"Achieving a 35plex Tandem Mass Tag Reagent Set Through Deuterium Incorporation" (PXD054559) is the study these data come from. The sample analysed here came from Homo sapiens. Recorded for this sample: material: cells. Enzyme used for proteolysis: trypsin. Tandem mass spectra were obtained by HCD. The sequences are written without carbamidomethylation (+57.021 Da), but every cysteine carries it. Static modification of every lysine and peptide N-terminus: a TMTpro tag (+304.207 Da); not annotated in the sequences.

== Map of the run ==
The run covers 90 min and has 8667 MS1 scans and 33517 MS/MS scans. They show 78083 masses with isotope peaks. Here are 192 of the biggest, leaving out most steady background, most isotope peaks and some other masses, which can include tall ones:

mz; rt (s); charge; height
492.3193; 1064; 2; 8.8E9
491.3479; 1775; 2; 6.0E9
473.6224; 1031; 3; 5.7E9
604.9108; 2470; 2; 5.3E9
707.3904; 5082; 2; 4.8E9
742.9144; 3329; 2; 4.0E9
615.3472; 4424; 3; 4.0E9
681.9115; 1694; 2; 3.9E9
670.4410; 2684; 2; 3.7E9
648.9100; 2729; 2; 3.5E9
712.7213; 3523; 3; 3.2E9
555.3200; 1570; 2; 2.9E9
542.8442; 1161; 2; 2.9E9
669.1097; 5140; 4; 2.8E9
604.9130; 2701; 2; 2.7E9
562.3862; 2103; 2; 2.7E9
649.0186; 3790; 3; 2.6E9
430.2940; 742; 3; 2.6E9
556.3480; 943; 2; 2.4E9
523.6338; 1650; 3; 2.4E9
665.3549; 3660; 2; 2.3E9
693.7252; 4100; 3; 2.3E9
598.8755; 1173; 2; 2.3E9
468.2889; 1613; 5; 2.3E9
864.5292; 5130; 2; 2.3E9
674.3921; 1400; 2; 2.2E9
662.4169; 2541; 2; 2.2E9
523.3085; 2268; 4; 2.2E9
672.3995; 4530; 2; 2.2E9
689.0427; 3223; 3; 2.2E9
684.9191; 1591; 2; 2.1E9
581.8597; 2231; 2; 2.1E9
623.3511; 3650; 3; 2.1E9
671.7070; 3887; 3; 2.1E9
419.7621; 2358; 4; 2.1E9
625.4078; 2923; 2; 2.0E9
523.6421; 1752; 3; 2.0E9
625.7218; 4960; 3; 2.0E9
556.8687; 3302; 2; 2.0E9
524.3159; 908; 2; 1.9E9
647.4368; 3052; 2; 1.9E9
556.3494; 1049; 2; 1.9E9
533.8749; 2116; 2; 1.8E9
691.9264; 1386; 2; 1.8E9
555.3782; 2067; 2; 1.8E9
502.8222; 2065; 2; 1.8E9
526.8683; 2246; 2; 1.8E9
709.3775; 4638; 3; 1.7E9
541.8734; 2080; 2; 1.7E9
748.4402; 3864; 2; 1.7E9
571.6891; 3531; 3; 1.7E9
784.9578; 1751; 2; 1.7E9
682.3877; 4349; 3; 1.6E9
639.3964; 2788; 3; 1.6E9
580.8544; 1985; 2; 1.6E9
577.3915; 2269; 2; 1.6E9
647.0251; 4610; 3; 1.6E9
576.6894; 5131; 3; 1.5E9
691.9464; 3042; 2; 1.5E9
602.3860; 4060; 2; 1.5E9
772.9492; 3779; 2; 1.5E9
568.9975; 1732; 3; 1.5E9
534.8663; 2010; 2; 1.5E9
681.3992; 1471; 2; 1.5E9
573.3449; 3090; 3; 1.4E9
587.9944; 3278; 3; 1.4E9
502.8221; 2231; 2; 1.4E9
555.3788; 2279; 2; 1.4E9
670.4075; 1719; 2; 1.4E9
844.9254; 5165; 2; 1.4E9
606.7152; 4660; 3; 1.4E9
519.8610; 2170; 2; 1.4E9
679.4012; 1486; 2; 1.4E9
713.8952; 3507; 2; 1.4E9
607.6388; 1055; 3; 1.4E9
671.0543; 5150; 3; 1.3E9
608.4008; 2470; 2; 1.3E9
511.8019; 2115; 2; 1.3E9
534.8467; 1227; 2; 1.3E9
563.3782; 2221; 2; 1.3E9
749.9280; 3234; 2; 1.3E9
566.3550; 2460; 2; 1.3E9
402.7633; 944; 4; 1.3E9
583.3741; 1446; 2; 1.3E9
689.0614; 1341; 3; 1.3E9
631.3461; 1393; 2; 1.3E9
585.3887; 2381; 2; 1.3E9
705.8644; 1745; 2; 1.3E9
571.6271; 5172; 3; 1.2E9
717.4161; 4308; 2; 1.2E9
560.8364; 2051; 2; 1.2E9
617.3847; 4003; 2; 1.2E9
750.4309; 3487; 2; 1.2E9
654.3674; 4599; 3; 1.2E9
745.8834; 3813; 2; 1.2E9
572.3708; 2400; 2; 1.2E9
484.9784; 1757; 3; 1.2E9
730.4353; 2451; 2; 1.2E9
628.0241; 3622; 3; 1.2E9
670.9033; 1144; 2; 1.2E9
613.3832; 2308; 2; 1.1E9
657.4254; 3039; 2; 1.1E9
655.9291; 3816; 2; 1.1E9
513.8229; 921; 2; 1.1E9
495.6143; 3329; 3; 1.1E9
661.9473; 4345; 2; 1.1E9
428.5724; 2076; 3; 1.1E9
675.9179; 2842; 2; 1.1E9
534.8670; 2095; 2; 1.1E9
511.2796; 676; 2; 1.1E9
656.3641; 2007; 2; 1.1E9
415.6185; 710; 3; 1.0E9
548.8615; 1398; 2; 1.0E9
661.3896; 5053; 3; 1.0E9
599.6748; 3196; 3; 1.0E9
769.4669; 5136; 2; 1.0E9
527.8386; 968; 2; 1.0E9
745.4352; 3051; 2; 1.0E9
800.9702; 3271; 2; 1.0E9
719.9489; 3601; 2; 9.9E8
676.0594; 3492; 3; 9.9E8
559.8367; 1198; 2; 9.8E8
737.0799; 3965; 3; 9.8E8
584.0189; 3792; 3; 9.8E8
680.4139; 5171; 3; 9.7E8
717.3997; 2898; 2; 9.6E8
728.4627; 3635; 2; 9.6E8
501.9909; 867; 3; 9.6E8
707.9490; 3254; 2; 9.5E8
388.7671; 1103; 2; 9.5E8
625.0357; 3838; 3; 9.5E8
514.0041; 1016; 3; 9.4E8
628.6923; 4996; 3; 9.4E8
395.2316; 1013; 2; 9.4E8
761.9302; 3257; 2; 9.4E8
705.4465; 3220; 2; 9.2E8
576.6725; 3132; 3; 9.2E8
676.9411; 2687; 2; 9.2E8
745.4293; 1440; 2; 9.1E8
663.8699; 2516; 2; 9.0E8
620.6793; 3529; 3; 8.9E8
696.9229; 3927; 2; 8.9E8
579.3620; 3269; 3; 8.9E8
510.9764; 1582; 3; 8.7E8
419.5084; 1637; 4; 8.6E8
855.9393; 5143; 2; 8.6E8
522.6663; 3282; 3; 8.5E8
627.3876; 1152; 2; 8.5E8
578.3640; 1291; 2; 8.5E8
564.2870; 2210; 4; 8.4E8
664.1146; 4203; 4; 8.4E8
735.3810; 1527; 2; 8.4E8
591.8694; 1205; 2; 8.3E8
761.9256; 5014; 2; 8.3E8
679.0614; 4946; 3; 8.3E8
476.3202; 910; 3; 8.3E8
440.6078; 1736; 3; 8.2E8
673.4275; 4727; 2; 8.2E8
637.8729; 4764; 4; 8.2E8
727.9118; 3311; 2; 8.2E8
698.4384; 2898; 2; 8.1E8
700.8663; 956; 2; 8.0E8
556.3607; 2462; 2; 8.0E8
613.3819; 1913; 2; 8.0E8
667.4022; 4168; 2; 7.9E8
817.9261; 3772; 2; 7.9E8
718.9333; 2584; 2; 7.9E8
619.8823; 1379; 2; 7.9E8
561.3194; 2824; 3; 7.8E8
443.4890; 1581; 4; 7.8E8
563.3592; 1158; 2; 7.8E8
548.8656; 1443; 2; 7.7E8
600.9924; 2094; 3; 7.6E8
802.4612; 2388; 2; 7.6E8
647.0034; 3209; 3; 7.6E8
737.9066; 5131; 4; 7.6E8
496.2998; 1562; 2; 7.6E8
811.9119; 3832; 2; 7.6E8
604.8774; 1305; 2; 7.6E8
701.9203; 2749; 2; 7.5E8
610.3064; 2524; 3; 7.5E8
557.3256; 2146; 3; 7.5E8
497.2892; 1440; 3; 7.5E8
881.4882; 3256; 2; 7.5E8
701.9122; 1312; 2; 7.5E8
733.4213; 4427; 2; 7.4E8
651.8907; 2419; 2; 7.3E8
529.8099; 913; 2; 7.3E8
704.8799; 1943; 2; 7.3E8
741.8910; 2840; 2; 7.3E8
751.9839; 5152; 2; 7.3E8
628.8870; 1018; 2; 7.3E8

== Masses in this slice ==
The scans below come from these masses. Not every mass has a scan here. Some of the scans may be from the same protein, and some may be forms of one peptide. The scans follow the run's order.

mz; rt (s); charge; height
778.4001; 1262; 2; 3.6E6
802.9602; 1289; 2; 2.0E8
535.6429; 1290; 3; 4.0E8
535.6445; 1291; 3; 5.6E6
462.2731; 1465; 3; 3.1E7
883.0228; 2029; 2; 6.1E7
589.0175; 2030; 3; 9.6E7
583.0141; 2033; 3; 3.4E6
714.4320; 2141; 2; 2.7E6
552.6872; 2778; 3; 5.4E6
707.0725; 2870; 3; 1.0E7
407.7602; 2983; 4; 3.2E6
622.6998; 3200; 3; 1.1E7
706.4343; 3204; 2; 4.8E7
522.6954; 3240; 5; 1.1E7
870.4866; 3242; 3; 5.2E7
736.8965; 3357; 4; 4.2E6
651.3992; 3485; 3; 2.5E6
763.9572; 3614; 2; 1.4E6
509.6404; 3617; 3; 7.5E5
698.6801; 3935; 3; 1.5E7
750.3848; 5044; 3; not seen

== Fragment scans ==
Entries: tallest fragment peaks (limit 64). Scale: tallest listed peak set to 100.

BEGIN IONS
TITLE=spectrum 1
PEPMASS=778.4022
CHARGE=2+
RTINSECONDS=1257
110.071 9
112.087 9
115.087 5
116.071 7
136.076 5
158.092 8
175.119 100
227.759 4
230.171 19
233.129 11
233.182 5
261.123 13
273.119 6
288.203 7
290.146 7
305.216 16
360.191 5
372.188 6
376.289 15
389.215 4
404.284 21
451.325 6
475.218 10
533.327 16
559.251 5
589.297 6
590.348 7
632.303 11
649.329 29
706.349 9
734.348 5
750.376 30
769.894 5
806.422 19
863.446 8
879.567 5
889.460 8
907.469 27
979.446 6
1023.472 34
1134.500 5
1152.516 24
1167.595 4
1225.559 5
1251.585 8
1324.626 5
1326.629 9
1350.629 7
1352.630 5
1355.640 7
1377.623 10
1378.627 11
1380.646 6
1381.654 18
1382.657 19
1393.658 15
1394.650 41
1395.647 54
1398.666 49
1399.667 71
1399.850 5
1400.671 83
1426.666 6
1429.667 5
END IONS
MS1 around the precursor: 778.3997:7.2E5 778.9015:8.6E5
Leading candidate: VEGSETPYVDR
Match confidence: very strong, 99%
Matched peaks:
112.087 imm R-17
136.076 imm Y
158.092 y1-17
175.119 y1
233.129 internal PY-28
261.123 internal PY
273.119 y2-17
290.146 y2
305.216 intact tag
360.191 internal PYV
372.188 y3-17
376.289 a1
389.215 y3
404.284 b1
475.218 y8-17(2+)
533.327 b2
590.348 b3
632.303 y5-17
649.329 y5
750.376 y6
769.894 precursor-17(2+)
806.422 b5
889.460 b6-18
907.469 b6
1023.472 y9
1134.500 y10-18
1152.516 y10
1167.595 b8

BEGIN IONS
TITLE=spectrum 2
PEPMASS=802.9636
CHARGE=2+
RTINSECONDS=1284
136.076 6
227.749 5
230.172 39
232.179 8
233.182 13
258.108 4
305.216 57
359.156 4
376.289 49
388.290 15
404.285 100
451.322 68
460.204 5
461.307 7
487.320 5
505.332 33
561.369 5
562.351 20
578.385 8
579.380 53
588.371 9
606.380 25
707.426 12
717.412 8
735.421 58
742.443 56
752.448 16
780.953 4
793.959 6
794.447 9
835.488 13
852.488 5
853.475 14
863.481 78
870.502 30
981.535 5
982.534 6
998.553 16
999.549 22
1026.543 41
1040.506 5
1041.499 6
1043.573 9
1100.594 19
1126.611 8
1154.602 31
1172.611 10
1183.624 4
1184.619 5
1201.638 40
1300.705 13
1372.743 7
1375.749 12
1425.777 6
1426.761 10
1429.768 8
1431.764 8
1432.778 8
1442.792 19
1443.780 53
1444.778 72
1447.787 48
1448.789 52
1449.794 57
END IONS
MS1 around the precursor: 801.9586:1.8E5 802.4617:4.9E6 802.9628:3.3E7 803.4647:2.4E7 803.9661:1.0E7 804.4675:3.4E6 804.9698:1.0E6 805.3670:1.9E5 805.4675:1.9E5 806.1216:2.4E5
Leading candidate: VTTEQYQK
Match confidence: very strong, 99%
Matched peaks:
136.076 imm Y
258.108 internal EQ
305.216 intact tag
359.156 internal TEQ
376.289 a1
404.285 b1
451.322 y1
460.204 internal TTEQ
487.320 b2-18
505.332 b2
561.369 y2-18
562.351 y2-17
578.385 a3
579.380 y2
588.371 b3-18
606.380 b3
707.426 a4
717.412 b4-18
735.421 b4
742.443 y3
793.959 precursor-18(2+)
794.447 precursor-17(2+)
835.488 a5
852.488 y4-18
853.475 y4-17
863.481 b5
870.502 y4
981.535 y5-18
982.534 y5-18 M+1
998.553 a6
999.549 y5
1026.543 b6
1100.594 y6
1126.611 a7
1154.602 b7
1183.624 y7-18
1184.619 y7-17
1201.638 y7

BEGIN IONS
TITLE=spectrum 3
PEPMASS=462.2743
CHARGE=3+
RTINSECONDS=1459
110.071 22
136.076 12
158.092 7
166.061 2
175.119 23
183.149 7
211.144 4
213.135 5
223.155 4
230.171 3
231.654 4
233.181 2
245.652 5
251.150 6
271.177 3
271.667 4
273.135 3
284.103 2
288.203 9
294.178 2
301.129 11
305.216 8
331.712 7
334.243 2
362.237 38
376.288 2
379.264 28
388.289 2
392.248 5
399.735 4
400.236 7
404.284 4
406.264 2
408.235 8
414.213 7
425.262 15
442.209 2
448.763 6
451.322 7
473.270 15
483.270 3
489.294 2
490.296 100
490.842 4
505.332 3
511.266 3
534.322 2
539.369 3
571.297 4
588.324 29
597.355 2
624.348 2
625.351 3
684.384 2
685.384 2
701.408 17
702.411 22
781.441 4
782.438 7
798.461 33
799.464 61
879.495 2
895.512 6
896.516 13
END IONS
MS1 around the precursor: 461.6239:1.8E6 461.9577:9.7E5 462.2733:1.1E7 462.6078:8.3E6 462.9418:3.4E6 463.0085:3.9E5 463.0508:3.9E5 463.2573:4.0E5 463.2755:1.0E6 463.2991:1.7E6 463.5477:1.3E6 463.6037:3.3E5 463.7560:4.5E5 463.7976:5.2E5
Leading candidate: GQPPLYHLR
Match confidence: very strong, 99%
Matched peaks:
110.071 imm H
136.076 imm Y
158.092 y1-17
175.119 y1
183.149 internal PL-28
211.144 internal PL
213.135 y3(2+)
223.155 internal HL-28
251.150 internal HL
271.177 y2-17
273.135 internal YH-28
288.203 y2
301.129 internal YH
305.216 intact tag
334.243 a1
362.237 b1
399.735 y6(2+)
408.235 y3-17
414.213 internal LYH
425.262 y3
473.270 b2-17
490.296 b2
511.266 internal PLYH
571.297 y4-17
588.324 y4
624.348 internal PLYHL
684.384 y5-17
701.408 y5
781.441 y6-17
798.461 y6
895.512 y7

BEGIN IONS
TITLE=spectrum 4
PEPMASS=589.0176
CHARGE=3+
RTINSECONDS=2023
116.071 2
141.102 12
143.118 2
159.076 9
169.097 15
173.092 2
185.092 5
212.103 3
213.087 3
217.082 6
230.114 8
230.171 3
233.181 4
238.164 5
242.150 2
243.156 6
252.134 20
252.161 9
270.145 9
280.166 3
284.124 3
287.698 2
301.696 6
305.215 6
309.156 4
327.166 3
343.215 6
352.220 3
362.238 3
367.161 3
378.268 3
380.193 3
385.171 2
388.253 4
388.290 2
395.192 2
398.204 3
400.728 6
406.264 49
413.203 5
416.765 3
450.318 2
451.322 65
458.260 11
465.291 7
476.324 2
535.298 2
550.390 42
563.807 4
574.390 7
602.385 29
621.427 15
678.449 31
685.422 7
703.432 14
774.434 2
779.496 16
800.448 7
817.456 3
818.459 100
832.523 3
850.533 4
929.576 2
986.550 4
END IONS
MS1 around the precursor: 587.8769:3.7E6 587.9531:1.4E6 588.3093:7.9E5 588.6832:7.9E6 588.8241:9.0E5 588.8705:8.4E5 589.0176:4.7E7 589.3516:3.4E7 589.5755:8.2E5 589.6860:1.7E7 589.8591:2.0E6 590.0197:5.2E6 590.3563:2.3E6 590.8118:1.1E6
Leading candidate: TPVTDPATGAVK
Match confidence: very strong, 99%
Matched peaks:
141.102 internal PA-28
159.076 internal TG
169.097 internal PA
173.092 internal AT
185.092 internal DP-28
212.103 internal ATG-18
213.087 internal DP
217.082 internal TD
230.114 internal ATG
252.134 internal PAT-18
270.145 internal PAT
284.124 internal DPA
305.215 intact tag
327.166 internal PATG
378.268 a1
385.171 internal TDPA
398.204 internal PATGA
406.264 b1
413.203 internal PVTD
416.765 y6-18(2+)
451.322 y1
465.291 y7-18(2+)
550.390 y2
574.390 a3
602.385 b3
621.427 y3
678.449 y4
685.422 b4-18
703.432 b4
779.496 y5
800.448 b5-18
818.459 b5
832.523 y6-18
850.533 y6
929.576 y7-18
986.550 b7

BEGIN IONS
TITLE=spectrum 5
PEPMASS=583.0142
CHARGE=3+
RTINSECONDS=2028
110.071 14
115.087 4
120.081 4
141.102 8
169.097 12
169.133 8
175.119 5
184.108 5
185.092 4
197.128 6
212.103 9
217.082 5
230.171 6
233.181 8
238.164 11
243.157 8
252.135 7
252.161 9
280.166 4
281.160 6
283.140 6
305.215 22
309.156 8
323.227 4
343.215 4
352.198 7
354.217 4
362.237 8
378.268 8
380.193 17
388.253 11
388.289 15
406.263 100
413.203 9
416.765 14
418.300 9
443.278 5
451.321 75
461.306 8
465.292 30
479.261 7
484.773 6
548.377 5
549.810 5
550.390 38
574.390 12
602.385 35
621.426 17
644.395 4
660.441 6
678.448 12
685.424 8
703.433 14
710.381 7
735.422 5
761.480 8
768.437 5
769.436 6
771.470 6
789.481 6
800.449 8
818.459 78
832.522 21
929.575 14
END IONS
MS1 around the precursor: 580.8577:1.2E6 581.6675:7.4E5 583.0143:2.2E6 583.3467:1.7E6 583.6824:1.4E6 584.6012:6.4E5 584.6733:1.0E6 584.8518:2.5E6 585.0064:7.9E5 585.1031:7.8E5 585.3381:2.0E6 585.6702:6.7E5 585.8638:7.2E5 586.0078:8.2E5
Against scan 4, the neutral mass is about 18.01 Da lighter. The peaks in common include that scan's b1, b3, b4, b5, y1, y2, y3 and y4. Moved by the same mass: that scan's y5 to 761.480, y6 to 832.522.
Leading candidate: TPVTDPAT[-18.0106]GAVK
Match confidence: strong, 85%
Other contenders: none of these (very weak, 15%)
Matched peaks:
141.102 internal PA-28
169.097 internal PA
169.133 internal PV-28
197.128 internal PV
212.103 internal AT[-18.0106]G
217.082 internal TD
252.135 internal PAT[-18.0106]
283.140 internal AT[-18.0106]GA
305.215 intact tag
309.156 internal PAT[-18.0106]G
378.268 a1
380.193 internal PAT[-18.0106]GA
406.263 b1
413.203 internal PVTD
416.765 y6(2+)
451.321 y1
465.292 y7(2+)
479.261 internal PAT[-18.0106]GAV
550.390 y2
574.390 a3
602.385 b3
621.426 y3
660.441 y4-18
678.448 y4
685.424 b4-18
703.433 b4
761.480 y5
800.449 b5-18
818.459 b5
832.522 y6
929.575 y7

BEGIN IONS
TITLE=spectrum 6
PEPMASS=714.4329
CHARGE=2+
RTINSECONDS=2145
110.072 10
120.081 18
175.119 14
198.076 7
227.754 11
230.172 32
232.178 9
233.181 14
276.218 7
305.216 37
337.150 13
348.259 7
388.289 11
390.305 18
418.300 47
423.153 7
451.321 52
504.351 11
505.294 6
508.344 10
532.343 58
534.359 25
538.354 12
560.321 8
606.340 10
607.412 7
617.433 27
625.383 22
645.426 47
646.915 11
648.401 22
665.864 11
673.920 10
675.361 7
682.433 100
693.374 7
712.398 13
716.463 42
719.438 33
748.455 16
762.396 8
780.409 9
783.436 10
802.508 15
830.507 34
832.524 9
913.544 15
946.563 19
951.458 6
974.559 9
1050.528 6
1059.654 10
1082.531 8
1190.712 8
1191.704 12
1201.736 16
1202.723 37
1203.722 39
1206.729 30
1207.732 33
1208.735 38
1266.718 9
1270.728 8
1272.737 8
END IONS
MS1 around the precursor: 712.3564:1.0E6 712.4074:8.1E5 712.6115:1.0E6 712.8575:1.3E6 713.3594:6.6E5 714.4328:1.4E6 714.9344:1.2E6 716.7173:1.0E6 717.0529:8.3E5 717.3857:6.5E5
Leading candidate: LNIANM[+15.9949]K
Match confidence: very strong, 99%
Matched peaks:
305.216 intact tag
390.305 a1
418.300 b1
451.321 y1
504.351 a2
532.343 b2
534.359 y2-64
617.433 a3
645.426 b3
648.401 y3-64
682.433 precursor-64(2+)
712.398 y3
716.463 b4
719.438 y4-64
783.436 y4
802.508 a5
830.507 b5
832.524 y5-64
913.544 b6-64
946.563 y6-64

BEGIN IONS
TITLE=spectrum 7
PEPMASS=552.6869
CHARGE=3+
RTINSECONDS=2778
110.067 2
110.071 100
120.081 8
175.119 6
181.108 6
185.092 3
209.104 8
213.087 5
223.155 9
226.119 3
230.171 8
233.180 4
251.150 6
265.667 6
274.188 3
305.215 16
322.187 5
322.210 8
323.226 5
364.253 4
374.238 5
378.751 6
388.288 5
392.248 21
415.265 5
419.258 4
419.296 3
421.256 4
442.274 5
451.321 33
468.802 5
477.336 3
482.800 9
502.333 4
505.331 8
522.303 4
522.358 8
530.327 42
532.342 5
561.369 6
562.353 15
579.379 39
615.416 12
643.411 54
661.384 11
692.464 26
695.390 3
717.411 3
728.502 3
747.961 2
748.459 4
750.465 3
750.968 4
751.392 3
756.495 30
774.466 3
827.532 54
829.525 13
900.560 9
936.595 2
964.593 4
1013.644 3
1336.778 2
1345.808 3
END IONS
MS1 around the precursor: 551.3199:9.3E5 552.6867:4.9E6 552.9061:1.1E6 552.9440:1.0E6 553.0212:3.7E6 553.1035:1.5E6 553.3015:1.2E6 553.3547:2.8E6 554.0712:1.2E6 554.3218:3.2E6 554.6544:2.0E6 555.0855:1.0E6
Leading candidate: PQIIAHIQK
Match confidence: very strong, 99%
Matched peaks:
110.071 imm H
181.108 internal AH-28
209.104 internal AH
223.155 internal HI-28
251.150 internal HI
305.215 intact tag
322.187 internal IAH
415.265 y4(2+)
442.274 y5-17(2+)
451.321 y1
482.800 b6(2+)
502.333 a2
530.327 b2
561.369 y2-18
562.353 y2-17
579.379 y2
615.416 a3
643.411 b3
692.464 y3
728.502 a4
756.495 b4
827.532 b5
829.525 y4
900.560 y5
936.595 a6
964.593 b6
1013.644 y6

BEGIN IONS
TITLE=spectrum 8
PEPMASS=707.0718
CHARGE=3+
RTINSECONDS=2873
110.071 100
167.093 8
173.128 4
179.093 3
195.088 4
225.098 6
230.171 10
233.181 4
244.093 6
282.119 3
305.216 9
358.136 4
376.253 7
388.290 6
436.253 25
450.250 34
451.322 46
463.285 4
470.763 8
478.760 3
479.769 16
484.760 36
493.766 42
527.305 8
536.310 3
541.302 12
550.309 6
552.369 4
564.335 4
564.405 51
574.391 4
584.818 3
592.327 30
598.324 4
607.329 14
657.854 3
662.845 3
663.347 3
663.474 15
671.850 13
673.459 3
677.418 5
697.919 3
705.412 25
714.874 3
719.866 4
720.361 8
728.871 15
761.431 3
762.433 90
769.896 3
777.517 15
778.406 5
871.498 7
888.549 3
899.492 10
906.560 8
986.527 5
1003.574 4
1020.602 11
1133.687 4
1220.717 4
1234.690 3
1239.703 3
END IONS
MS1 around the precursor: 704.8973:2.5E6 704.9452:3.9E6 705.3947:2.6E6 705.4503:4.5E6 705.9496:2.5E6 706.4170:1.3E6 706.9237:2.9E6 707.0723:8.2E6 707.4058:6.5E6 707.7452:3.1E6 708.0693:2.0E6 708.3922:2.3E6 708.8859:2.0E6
Leading candidate: ASELGHSLNENVLK
Match confidence: very strong, 99%
Matched peaks:
110.071 imm H
167.093 internal GH-28
195.088 internal GH
225.098 internal HS
244.093 internal NE
282.119 internal GHS
305.216 intact tag
358.136 internal NEN
376.253 b1
450.250 b6(2+)
451.322 y1
463.285 b2
484.760 b7-18(2+)
493.766 b7(2+)
541.302 b8-18(2+)
550.309 b8(2+)
564.335 a3
564.405 y2
592.327 b3
598.324 b9-18(2+)
607.329 b9(2+)
662.845 b10-18(2+)
663.347 b10-18(2+) M+1
663.474 y3
671.850 b10(2+)
677.418 a4
705.412 b4
719.866 b11-18(2+)
720.361 b11-17(2+)
728.871 b11(2+)
762.433 b5
769.896 b12-17(2+)
777.517 y4
778.406 b12(2+)
871.498 a6
888.549 y5-18
899.492 b6
906.560 y5
986.527 b7
1003.574 y6-17
1020.602 y6
1133.687 y7
1220.717 y8

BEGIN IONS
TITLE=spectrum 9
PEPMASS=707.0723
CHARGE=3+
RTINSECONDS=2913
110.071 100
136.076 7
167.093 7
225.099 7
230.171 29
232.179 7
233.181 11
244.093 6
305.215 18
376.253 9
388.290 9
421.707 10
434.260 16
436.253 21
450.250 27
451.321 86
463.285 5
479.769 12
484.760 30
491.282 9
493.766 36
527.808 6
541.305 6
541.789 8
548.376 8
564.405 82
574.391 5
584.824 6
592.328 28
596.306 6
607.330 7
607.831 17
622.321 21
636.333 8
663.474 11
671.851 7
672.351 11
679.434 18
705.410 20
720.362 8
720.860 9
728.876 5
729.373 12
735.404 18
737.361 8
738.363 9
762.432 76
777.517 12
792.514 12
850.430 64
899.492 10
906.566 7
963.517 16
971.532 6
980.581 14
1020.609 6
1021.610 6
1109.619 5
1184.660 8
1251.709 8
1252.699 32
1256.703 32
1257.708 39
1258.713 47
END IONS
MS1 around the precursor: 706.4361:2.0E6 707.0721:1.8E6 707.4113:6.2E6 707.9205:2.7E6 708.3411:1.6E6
The same precursor as scan 8. Recurring here: that scan's b10(2+), b11(2+), y1, y2, y3, y4, y5 and y6.
Leading candidate: ASELGHSLNENVLK
Match confidence: very strong, 99%
Matched peaks:
110.071 imm H
225.099 internal HS
244.093 internal NE
305.215 intact tag
376.253 b1
450.250 b6(2+)
451.321 y1
463.285 b2
484.760 b7-18(2+)
493.766 b7(2+)
541.305 b8-18(2+)
564.405 y2
592.328 b3
607.330 b9(2+)
663.474 y3
671.851 b10(2+)
672.351 b10(2+) M+1
705.410 b4
720.362 b11-17(2+)
720.860 b11-17(2+) M+1
728.876 b11(2+)
762.432 b5
777.517 y4
899.492 b6
906.566 y5
1020.609 y6
1021.610 y6 M+1

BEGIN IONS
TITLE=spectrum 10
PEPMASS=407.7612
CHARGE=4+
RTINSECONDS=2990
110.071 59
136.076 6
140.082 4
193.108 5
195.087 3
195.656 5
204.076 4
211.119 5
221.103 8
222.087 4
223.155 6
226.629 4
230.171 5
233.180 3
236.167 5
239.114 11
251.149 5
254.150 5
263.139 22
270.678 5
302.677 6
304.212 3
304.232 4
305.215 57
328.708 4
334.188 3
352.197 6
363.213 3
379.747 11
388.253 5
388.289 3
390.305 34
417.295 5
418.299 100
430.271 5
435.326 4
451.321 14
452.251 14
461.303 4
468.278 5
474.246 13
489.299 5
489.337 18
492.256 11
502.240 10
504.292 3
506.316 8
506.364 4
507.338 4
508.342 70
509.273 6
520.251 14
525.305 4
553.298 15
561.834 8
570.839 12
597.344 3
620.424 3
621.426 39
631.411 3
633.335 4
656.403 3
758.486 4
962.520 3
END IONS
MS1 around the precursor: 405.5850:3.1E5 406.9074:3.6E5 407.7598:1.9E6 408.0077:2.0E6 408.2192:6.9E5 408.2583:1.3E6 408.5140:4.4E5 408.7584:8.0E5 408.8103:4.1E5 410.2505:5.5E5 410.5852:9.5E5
Leading candidate: unknown

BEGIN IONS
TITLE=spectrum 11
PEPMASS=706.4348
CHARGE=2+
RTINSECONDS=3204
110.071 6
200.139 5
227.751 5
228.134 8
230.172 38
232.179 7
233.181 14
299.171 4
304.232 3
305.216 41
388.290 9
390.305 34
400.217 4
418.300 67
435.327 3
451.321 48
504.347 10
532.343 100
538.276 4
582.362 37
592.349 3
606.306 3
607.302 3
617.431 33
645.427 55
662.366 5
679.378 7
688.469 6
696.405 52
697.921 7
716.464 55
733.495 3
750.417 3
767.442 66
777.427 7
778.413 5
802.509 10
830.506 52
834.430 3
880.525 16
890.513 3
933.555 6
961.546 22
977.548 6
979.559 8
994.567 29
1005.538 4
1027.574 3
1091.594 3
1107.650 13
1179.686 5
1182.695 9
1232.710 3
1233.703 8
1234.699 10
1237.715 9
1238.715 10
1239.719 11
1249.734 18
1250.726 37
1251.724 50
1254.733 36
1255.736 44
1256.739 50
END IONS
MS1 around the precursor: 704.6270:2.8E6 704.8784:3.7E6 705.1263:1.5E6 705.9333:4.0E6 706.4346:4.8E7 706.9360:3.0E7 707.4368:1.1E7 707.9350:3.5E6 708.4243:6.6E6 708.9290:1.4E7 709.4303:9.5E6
Relative to scan 6, the neutral mass is about 16.00 Da lighter. Recurring here: scan 6's b1, b2, b3, b4, b5 and y1. Moved by the same mass: that scan's y3 to 696.405, y4 to 767.442.
Leading candidate: LNIANMK
Match confidence: very strong, 99%
Matched peaks:
200.139 internal NI-28
228.134 internal NI
299.171 internal NIA
305.216 intact tag
390.305 a1
418.300 b1
451.321 y1
504.347 a2
532.343 b2
582.362 y2
617.431 a3
645.427 b3
679.378 y3-17
688.469 a4
696.405 y3
697.921 precursor-17(2+)
716.464 b4
750.417 y4-17
767.442 y4
802.509 a5
830.506 b5
880.525 y5
933.555 a6
961.546 b6
977.548 y6-17
994.567 y6

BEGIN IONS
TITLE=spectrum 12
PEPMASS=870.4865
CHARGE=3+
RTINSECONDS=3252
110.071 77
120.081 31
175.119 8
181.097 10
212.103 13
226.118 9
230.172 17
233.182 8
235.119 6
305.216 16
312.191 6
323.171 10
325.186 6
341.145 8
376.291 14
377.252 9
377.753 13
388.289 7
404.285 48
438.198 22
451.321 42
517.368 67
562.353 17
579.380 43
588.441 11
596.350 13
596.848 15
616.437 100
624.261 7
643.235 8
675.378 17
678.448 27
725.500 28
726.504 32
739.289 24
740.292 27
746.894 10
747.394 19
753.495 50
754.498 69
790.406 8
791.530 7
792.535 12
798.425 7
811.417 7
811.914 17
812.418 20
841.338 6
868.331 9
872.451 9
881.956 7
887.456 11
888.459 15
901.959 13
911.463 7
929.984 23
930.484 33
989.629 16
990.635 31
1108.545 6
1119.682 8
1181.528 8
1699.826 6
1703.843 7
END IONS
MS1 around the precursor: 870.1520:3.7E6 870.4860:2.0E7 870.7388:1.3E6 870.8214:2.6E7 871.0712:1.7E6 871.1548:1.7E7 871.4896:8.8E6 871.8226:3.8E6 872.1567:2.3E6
Leading candidate: VLVHPPQDGEDEPTLVQK
Match confidence: very strong, 99%
Matched peaks:
110.071 imm H
226.118 internal PQ
235.119 internal HP
305.216 intact tag
312.191 internal PTL
323.171 internal PPQ
341.145 internal PQD
376.291 a1
377.252 b4(2+)
404.285 b1
438.198 internal PPQD
451.321 y1
517.368 b2
562.353 y2-17
579.380 y2
588.441 a3
616.437 b3
624.261 internal PPQDGE
678.448 y3
725.500 a4
753.495 b4
791.530 y4
989.629 y6

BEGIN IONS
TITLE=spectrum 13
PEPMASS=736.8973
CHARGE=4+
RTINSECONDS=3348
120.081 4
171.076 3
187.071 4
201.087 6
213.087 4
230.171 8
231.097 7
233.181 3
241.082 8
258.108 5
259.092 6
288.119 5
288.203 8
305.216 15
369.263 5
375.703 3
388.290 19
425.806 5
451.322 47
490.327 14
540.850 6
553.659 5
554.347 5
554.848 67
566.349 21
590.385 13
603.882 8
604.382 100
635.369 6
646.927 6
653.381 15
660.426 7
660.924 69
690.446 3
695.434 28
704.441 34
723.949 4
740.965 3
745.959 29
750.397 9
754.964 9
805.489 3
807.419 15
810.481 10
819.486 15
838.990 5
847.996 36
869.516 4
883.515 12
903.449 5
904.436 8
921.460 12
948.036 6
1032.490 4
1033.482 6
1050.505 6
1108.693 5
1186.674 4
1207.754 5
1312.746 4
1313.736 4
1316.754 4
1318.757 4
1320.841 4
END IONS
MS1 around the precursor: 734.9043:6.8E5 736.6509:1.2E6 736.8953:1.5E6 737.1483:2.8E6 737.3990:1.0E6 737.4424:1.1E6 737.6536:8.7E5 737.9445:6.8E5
Leading candidate: KLEEVLSTEGAEENGN[-17.0265]SDK
Match confidence: moderate, 75%
Other contenders: none of these (very weak, 25%)
Matched peaks:
187.071 internal EG
201.087 internal AE
213.087 internal TE-18
231.097 internal TE
241.082 internal EE-18
258.108 internal EGA
259.092 internal EE
288.119 internal TEG
305.216 intact tag
369.263 b1(2+)
375.703 y4(2+)
425.806 b2(2+)
451.322 y1
490.327 b3(2+)
554.848 b4(2+)
566.349 y2
604.382 b5(2+)
635.369 y3-18
653.381 y3
660.924 b6(2+)
695.434 b7-18(2+)
704.441 b7(2+)
745.959 b8-18(2+)
750.397 y4
754.964 b8(2+)
807.419 y5
810.481 b9-18(2+)
819.486 b9(2+)
838.990 b10-18(2+)
847.996 b10(2+)
883.515 b11(2+)
903.449 y6-18
904.436 y6-17
921.460 y6
948.036 b12(2+)
1032.490 y7-18
1033.482 y7-17
1050.505 y7
1108.693 b4
1207.754 b5
1320.841 b6

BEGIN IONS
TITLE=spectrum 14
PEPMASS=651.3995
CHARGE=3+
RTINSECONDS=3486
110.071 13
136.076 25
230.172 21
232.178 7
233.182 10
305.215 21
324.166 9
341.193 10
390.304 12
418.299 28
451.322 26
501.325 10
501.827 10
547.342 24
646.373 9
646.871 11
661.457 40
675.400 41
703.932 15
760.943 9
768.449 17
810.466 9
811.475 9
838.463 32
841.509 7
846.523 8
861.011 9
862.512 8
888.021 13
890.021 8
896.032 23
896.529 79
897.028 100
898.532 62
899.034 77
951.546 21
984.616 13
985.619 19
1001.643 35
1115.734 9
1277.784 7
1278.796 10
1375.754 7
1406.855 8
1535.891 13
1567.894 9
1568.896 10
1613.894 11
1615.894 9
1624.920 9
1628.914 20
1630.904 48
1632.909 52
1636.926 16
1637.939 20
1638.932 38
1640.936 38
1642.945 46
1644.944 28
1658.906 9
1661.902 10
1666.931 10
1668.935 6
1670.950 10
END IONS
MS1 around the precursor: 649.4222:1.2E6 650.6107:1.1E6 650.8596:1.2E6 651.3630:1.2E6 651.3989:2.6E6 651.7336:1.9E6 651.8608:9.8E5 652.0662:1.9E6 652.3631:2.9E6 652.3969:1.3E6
Leading candidate: LEQYIPSRPLK
Match confidence: very strong, 99%
Matched peaks:
136.076 imm Y
305.215 intact tag
341.193 internal PSR
390.304 a1
418.299 b1
451.322 y1
501.325 y6(2+)
501.827 y6(2+) M+1
547.342 b2
646.373 b8(2+)
646.871 b8(2+) M+1
661.457 y3
675.400 b3
810.466 a4
811.475 a4 M+1
838.463 b4
951.546 b5
984.616 y6-17
1001.643 y6
1277.784 y8
1278.796 y8 M+1

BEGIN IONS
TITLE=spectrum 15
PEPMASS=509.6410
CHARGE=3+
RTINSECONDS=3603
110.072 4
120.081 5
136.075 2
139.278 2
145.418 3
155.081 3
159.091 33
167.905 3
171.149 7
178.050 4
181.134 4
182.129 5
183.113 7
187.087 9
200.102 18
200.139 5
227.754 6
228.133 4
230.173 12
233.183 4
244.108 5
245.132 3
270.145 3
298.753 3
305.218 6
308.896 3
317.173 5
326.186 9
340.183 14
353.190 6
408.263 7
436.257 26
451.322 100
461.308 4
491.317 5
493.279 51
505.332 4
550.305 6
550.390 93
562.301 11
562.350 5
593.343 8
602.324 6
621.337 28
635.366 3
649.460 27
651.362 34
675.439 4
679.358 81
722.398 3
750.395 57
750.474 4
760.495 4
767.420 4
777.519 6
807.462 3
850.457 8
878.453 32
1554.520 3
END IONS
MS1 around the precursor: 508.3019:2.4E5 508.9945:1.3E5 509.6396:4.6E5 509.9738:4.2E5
Leading candidate: MGWAQVVK
Match confidence: very strong, 99%
Matched peaks:
159.091 imm W
200.102 internal AQ
200.139 internal QV-28
228.133 internal QV
244.108 internal GW
305.218 intact tag
408.263 a1
436.257 b1
451.322 y1
493.279 b2
550.390 y2
649.460 y3
651.362 a3
679.358 b3
722.398 a4
750.395 b4
760.495 y4-17
777.519 y4
850.457 a5
878.453 b5

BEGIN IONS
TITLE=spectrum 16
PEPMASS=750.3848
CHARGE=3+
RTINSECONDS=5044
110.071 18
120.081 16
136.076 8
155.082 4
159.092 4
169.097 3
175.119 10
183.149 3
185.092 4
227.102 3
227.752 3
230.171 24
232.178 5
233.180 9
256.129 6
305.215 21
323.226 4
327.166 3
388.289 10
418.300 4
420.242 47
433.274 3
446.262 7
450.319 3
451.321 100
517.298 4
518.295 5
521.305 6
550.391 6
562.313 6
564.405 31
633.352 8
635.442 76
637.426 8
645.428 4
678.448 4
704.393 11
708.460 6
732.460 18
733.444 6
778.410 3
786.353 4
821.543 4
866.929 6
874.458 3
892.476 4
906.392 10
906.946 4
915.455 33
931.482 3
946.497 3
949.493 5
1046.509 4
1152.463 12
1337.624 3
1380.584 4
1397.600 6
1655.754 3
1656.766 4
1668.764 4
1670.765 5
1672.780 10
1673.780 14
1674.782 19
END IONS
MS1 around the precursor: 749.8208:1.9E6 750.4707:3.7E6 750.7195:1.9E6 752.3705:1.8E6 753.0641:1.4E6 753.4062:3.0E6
Leading candidate: DPPANLFEDMDLNK + a sodium ion in place of a proton (+21.982 Da) (site open)
Match confidence: very weak, 35%
Other contenders: none of these (moderate, 65%)
Matched peaks:
120.081 imm F
305.215 intact tag
420.242 b1
451.321 y1
517.298 b2
678.448 y3
866.929 y12(2+)
906.946 y13-17(2+)
915.455 y13(2+)
1337.624 y8

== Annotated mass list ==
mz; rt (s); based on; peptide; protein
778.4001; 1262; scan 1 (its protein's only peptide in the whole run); VEGSETPYVDR; ESS2 (rests on one peptide)
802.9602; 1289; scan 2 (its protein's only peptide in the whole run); VTTEQYQK; CHCHD3 (rests on one peptide)
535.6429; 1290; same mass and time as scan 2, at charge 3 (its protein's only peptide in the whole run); VTTEQYQK; CHCHD3 (rests on one peptide)
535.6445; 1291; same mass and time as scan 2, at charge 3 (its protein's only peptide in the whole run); VTTEQYQK; CHCHD3 (rests on one peptide)
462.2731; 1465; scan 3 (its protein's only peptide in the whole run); GQPPLYHLR; MTX3 (rests on one peptide)
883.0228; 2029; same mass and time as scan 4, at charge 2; TPVTDPATGAVK; ACADVL
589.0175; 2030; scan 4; TPVTDPATGAVK; ACADVL
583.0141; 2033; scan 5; TPVTDPAT[-18.0106]GAVK; ACADVL
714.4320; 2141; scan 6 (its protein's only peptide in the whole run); LNIANM[+15.9949]K; NECAP2 (rests on one peptide)
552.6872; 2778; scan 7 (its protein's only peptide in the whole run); PQIIAHIQK; DNAAF10 (rests on one peptide)
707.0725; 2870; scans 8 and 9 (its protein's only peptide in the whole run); ASELGHSLNENVLK; ARFGAP1 (rests on one peptide)
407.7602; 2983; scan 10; not assigned; -
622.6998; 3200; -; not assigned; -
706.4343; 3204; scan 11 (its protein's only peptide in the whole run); LNIANMK; NECAP2 (rests on one peptide)
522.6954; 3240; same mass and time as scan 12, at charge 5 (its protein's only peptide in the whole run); VLVHPPQDGEDEPTLVQK; CLPP (rests on one peptide)
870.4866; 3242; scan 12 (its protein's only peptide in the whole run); VLVHPPQDGEDEPTLVQK; CLPP (rests on one peptide)
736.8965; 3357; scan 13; KLEEVLSTEGAEENGN[-17.0265]SDK (uncertain); PPM1G, if the peptide is right
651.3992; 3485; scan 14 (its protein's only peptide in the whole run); LEQYIPSRPLK; CHKB (rests on one peptide)
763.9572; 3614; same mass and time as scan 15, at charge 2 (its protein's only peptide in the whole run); MGWAQVVK; ZCCHC3 (rests on one peptide)
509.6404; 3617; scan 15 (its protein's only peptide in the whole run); MGWAQVVK; ZCCHC3 (rests on one peptide)
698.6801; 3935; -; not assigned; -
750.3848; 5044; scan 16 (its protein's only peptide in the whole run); DPPANLFEDMDLNK + a sodium ion in place of a proton (+21.982 Da) (site open) (only a guess); FKBP10, if the peptide is right (rests on one peptide)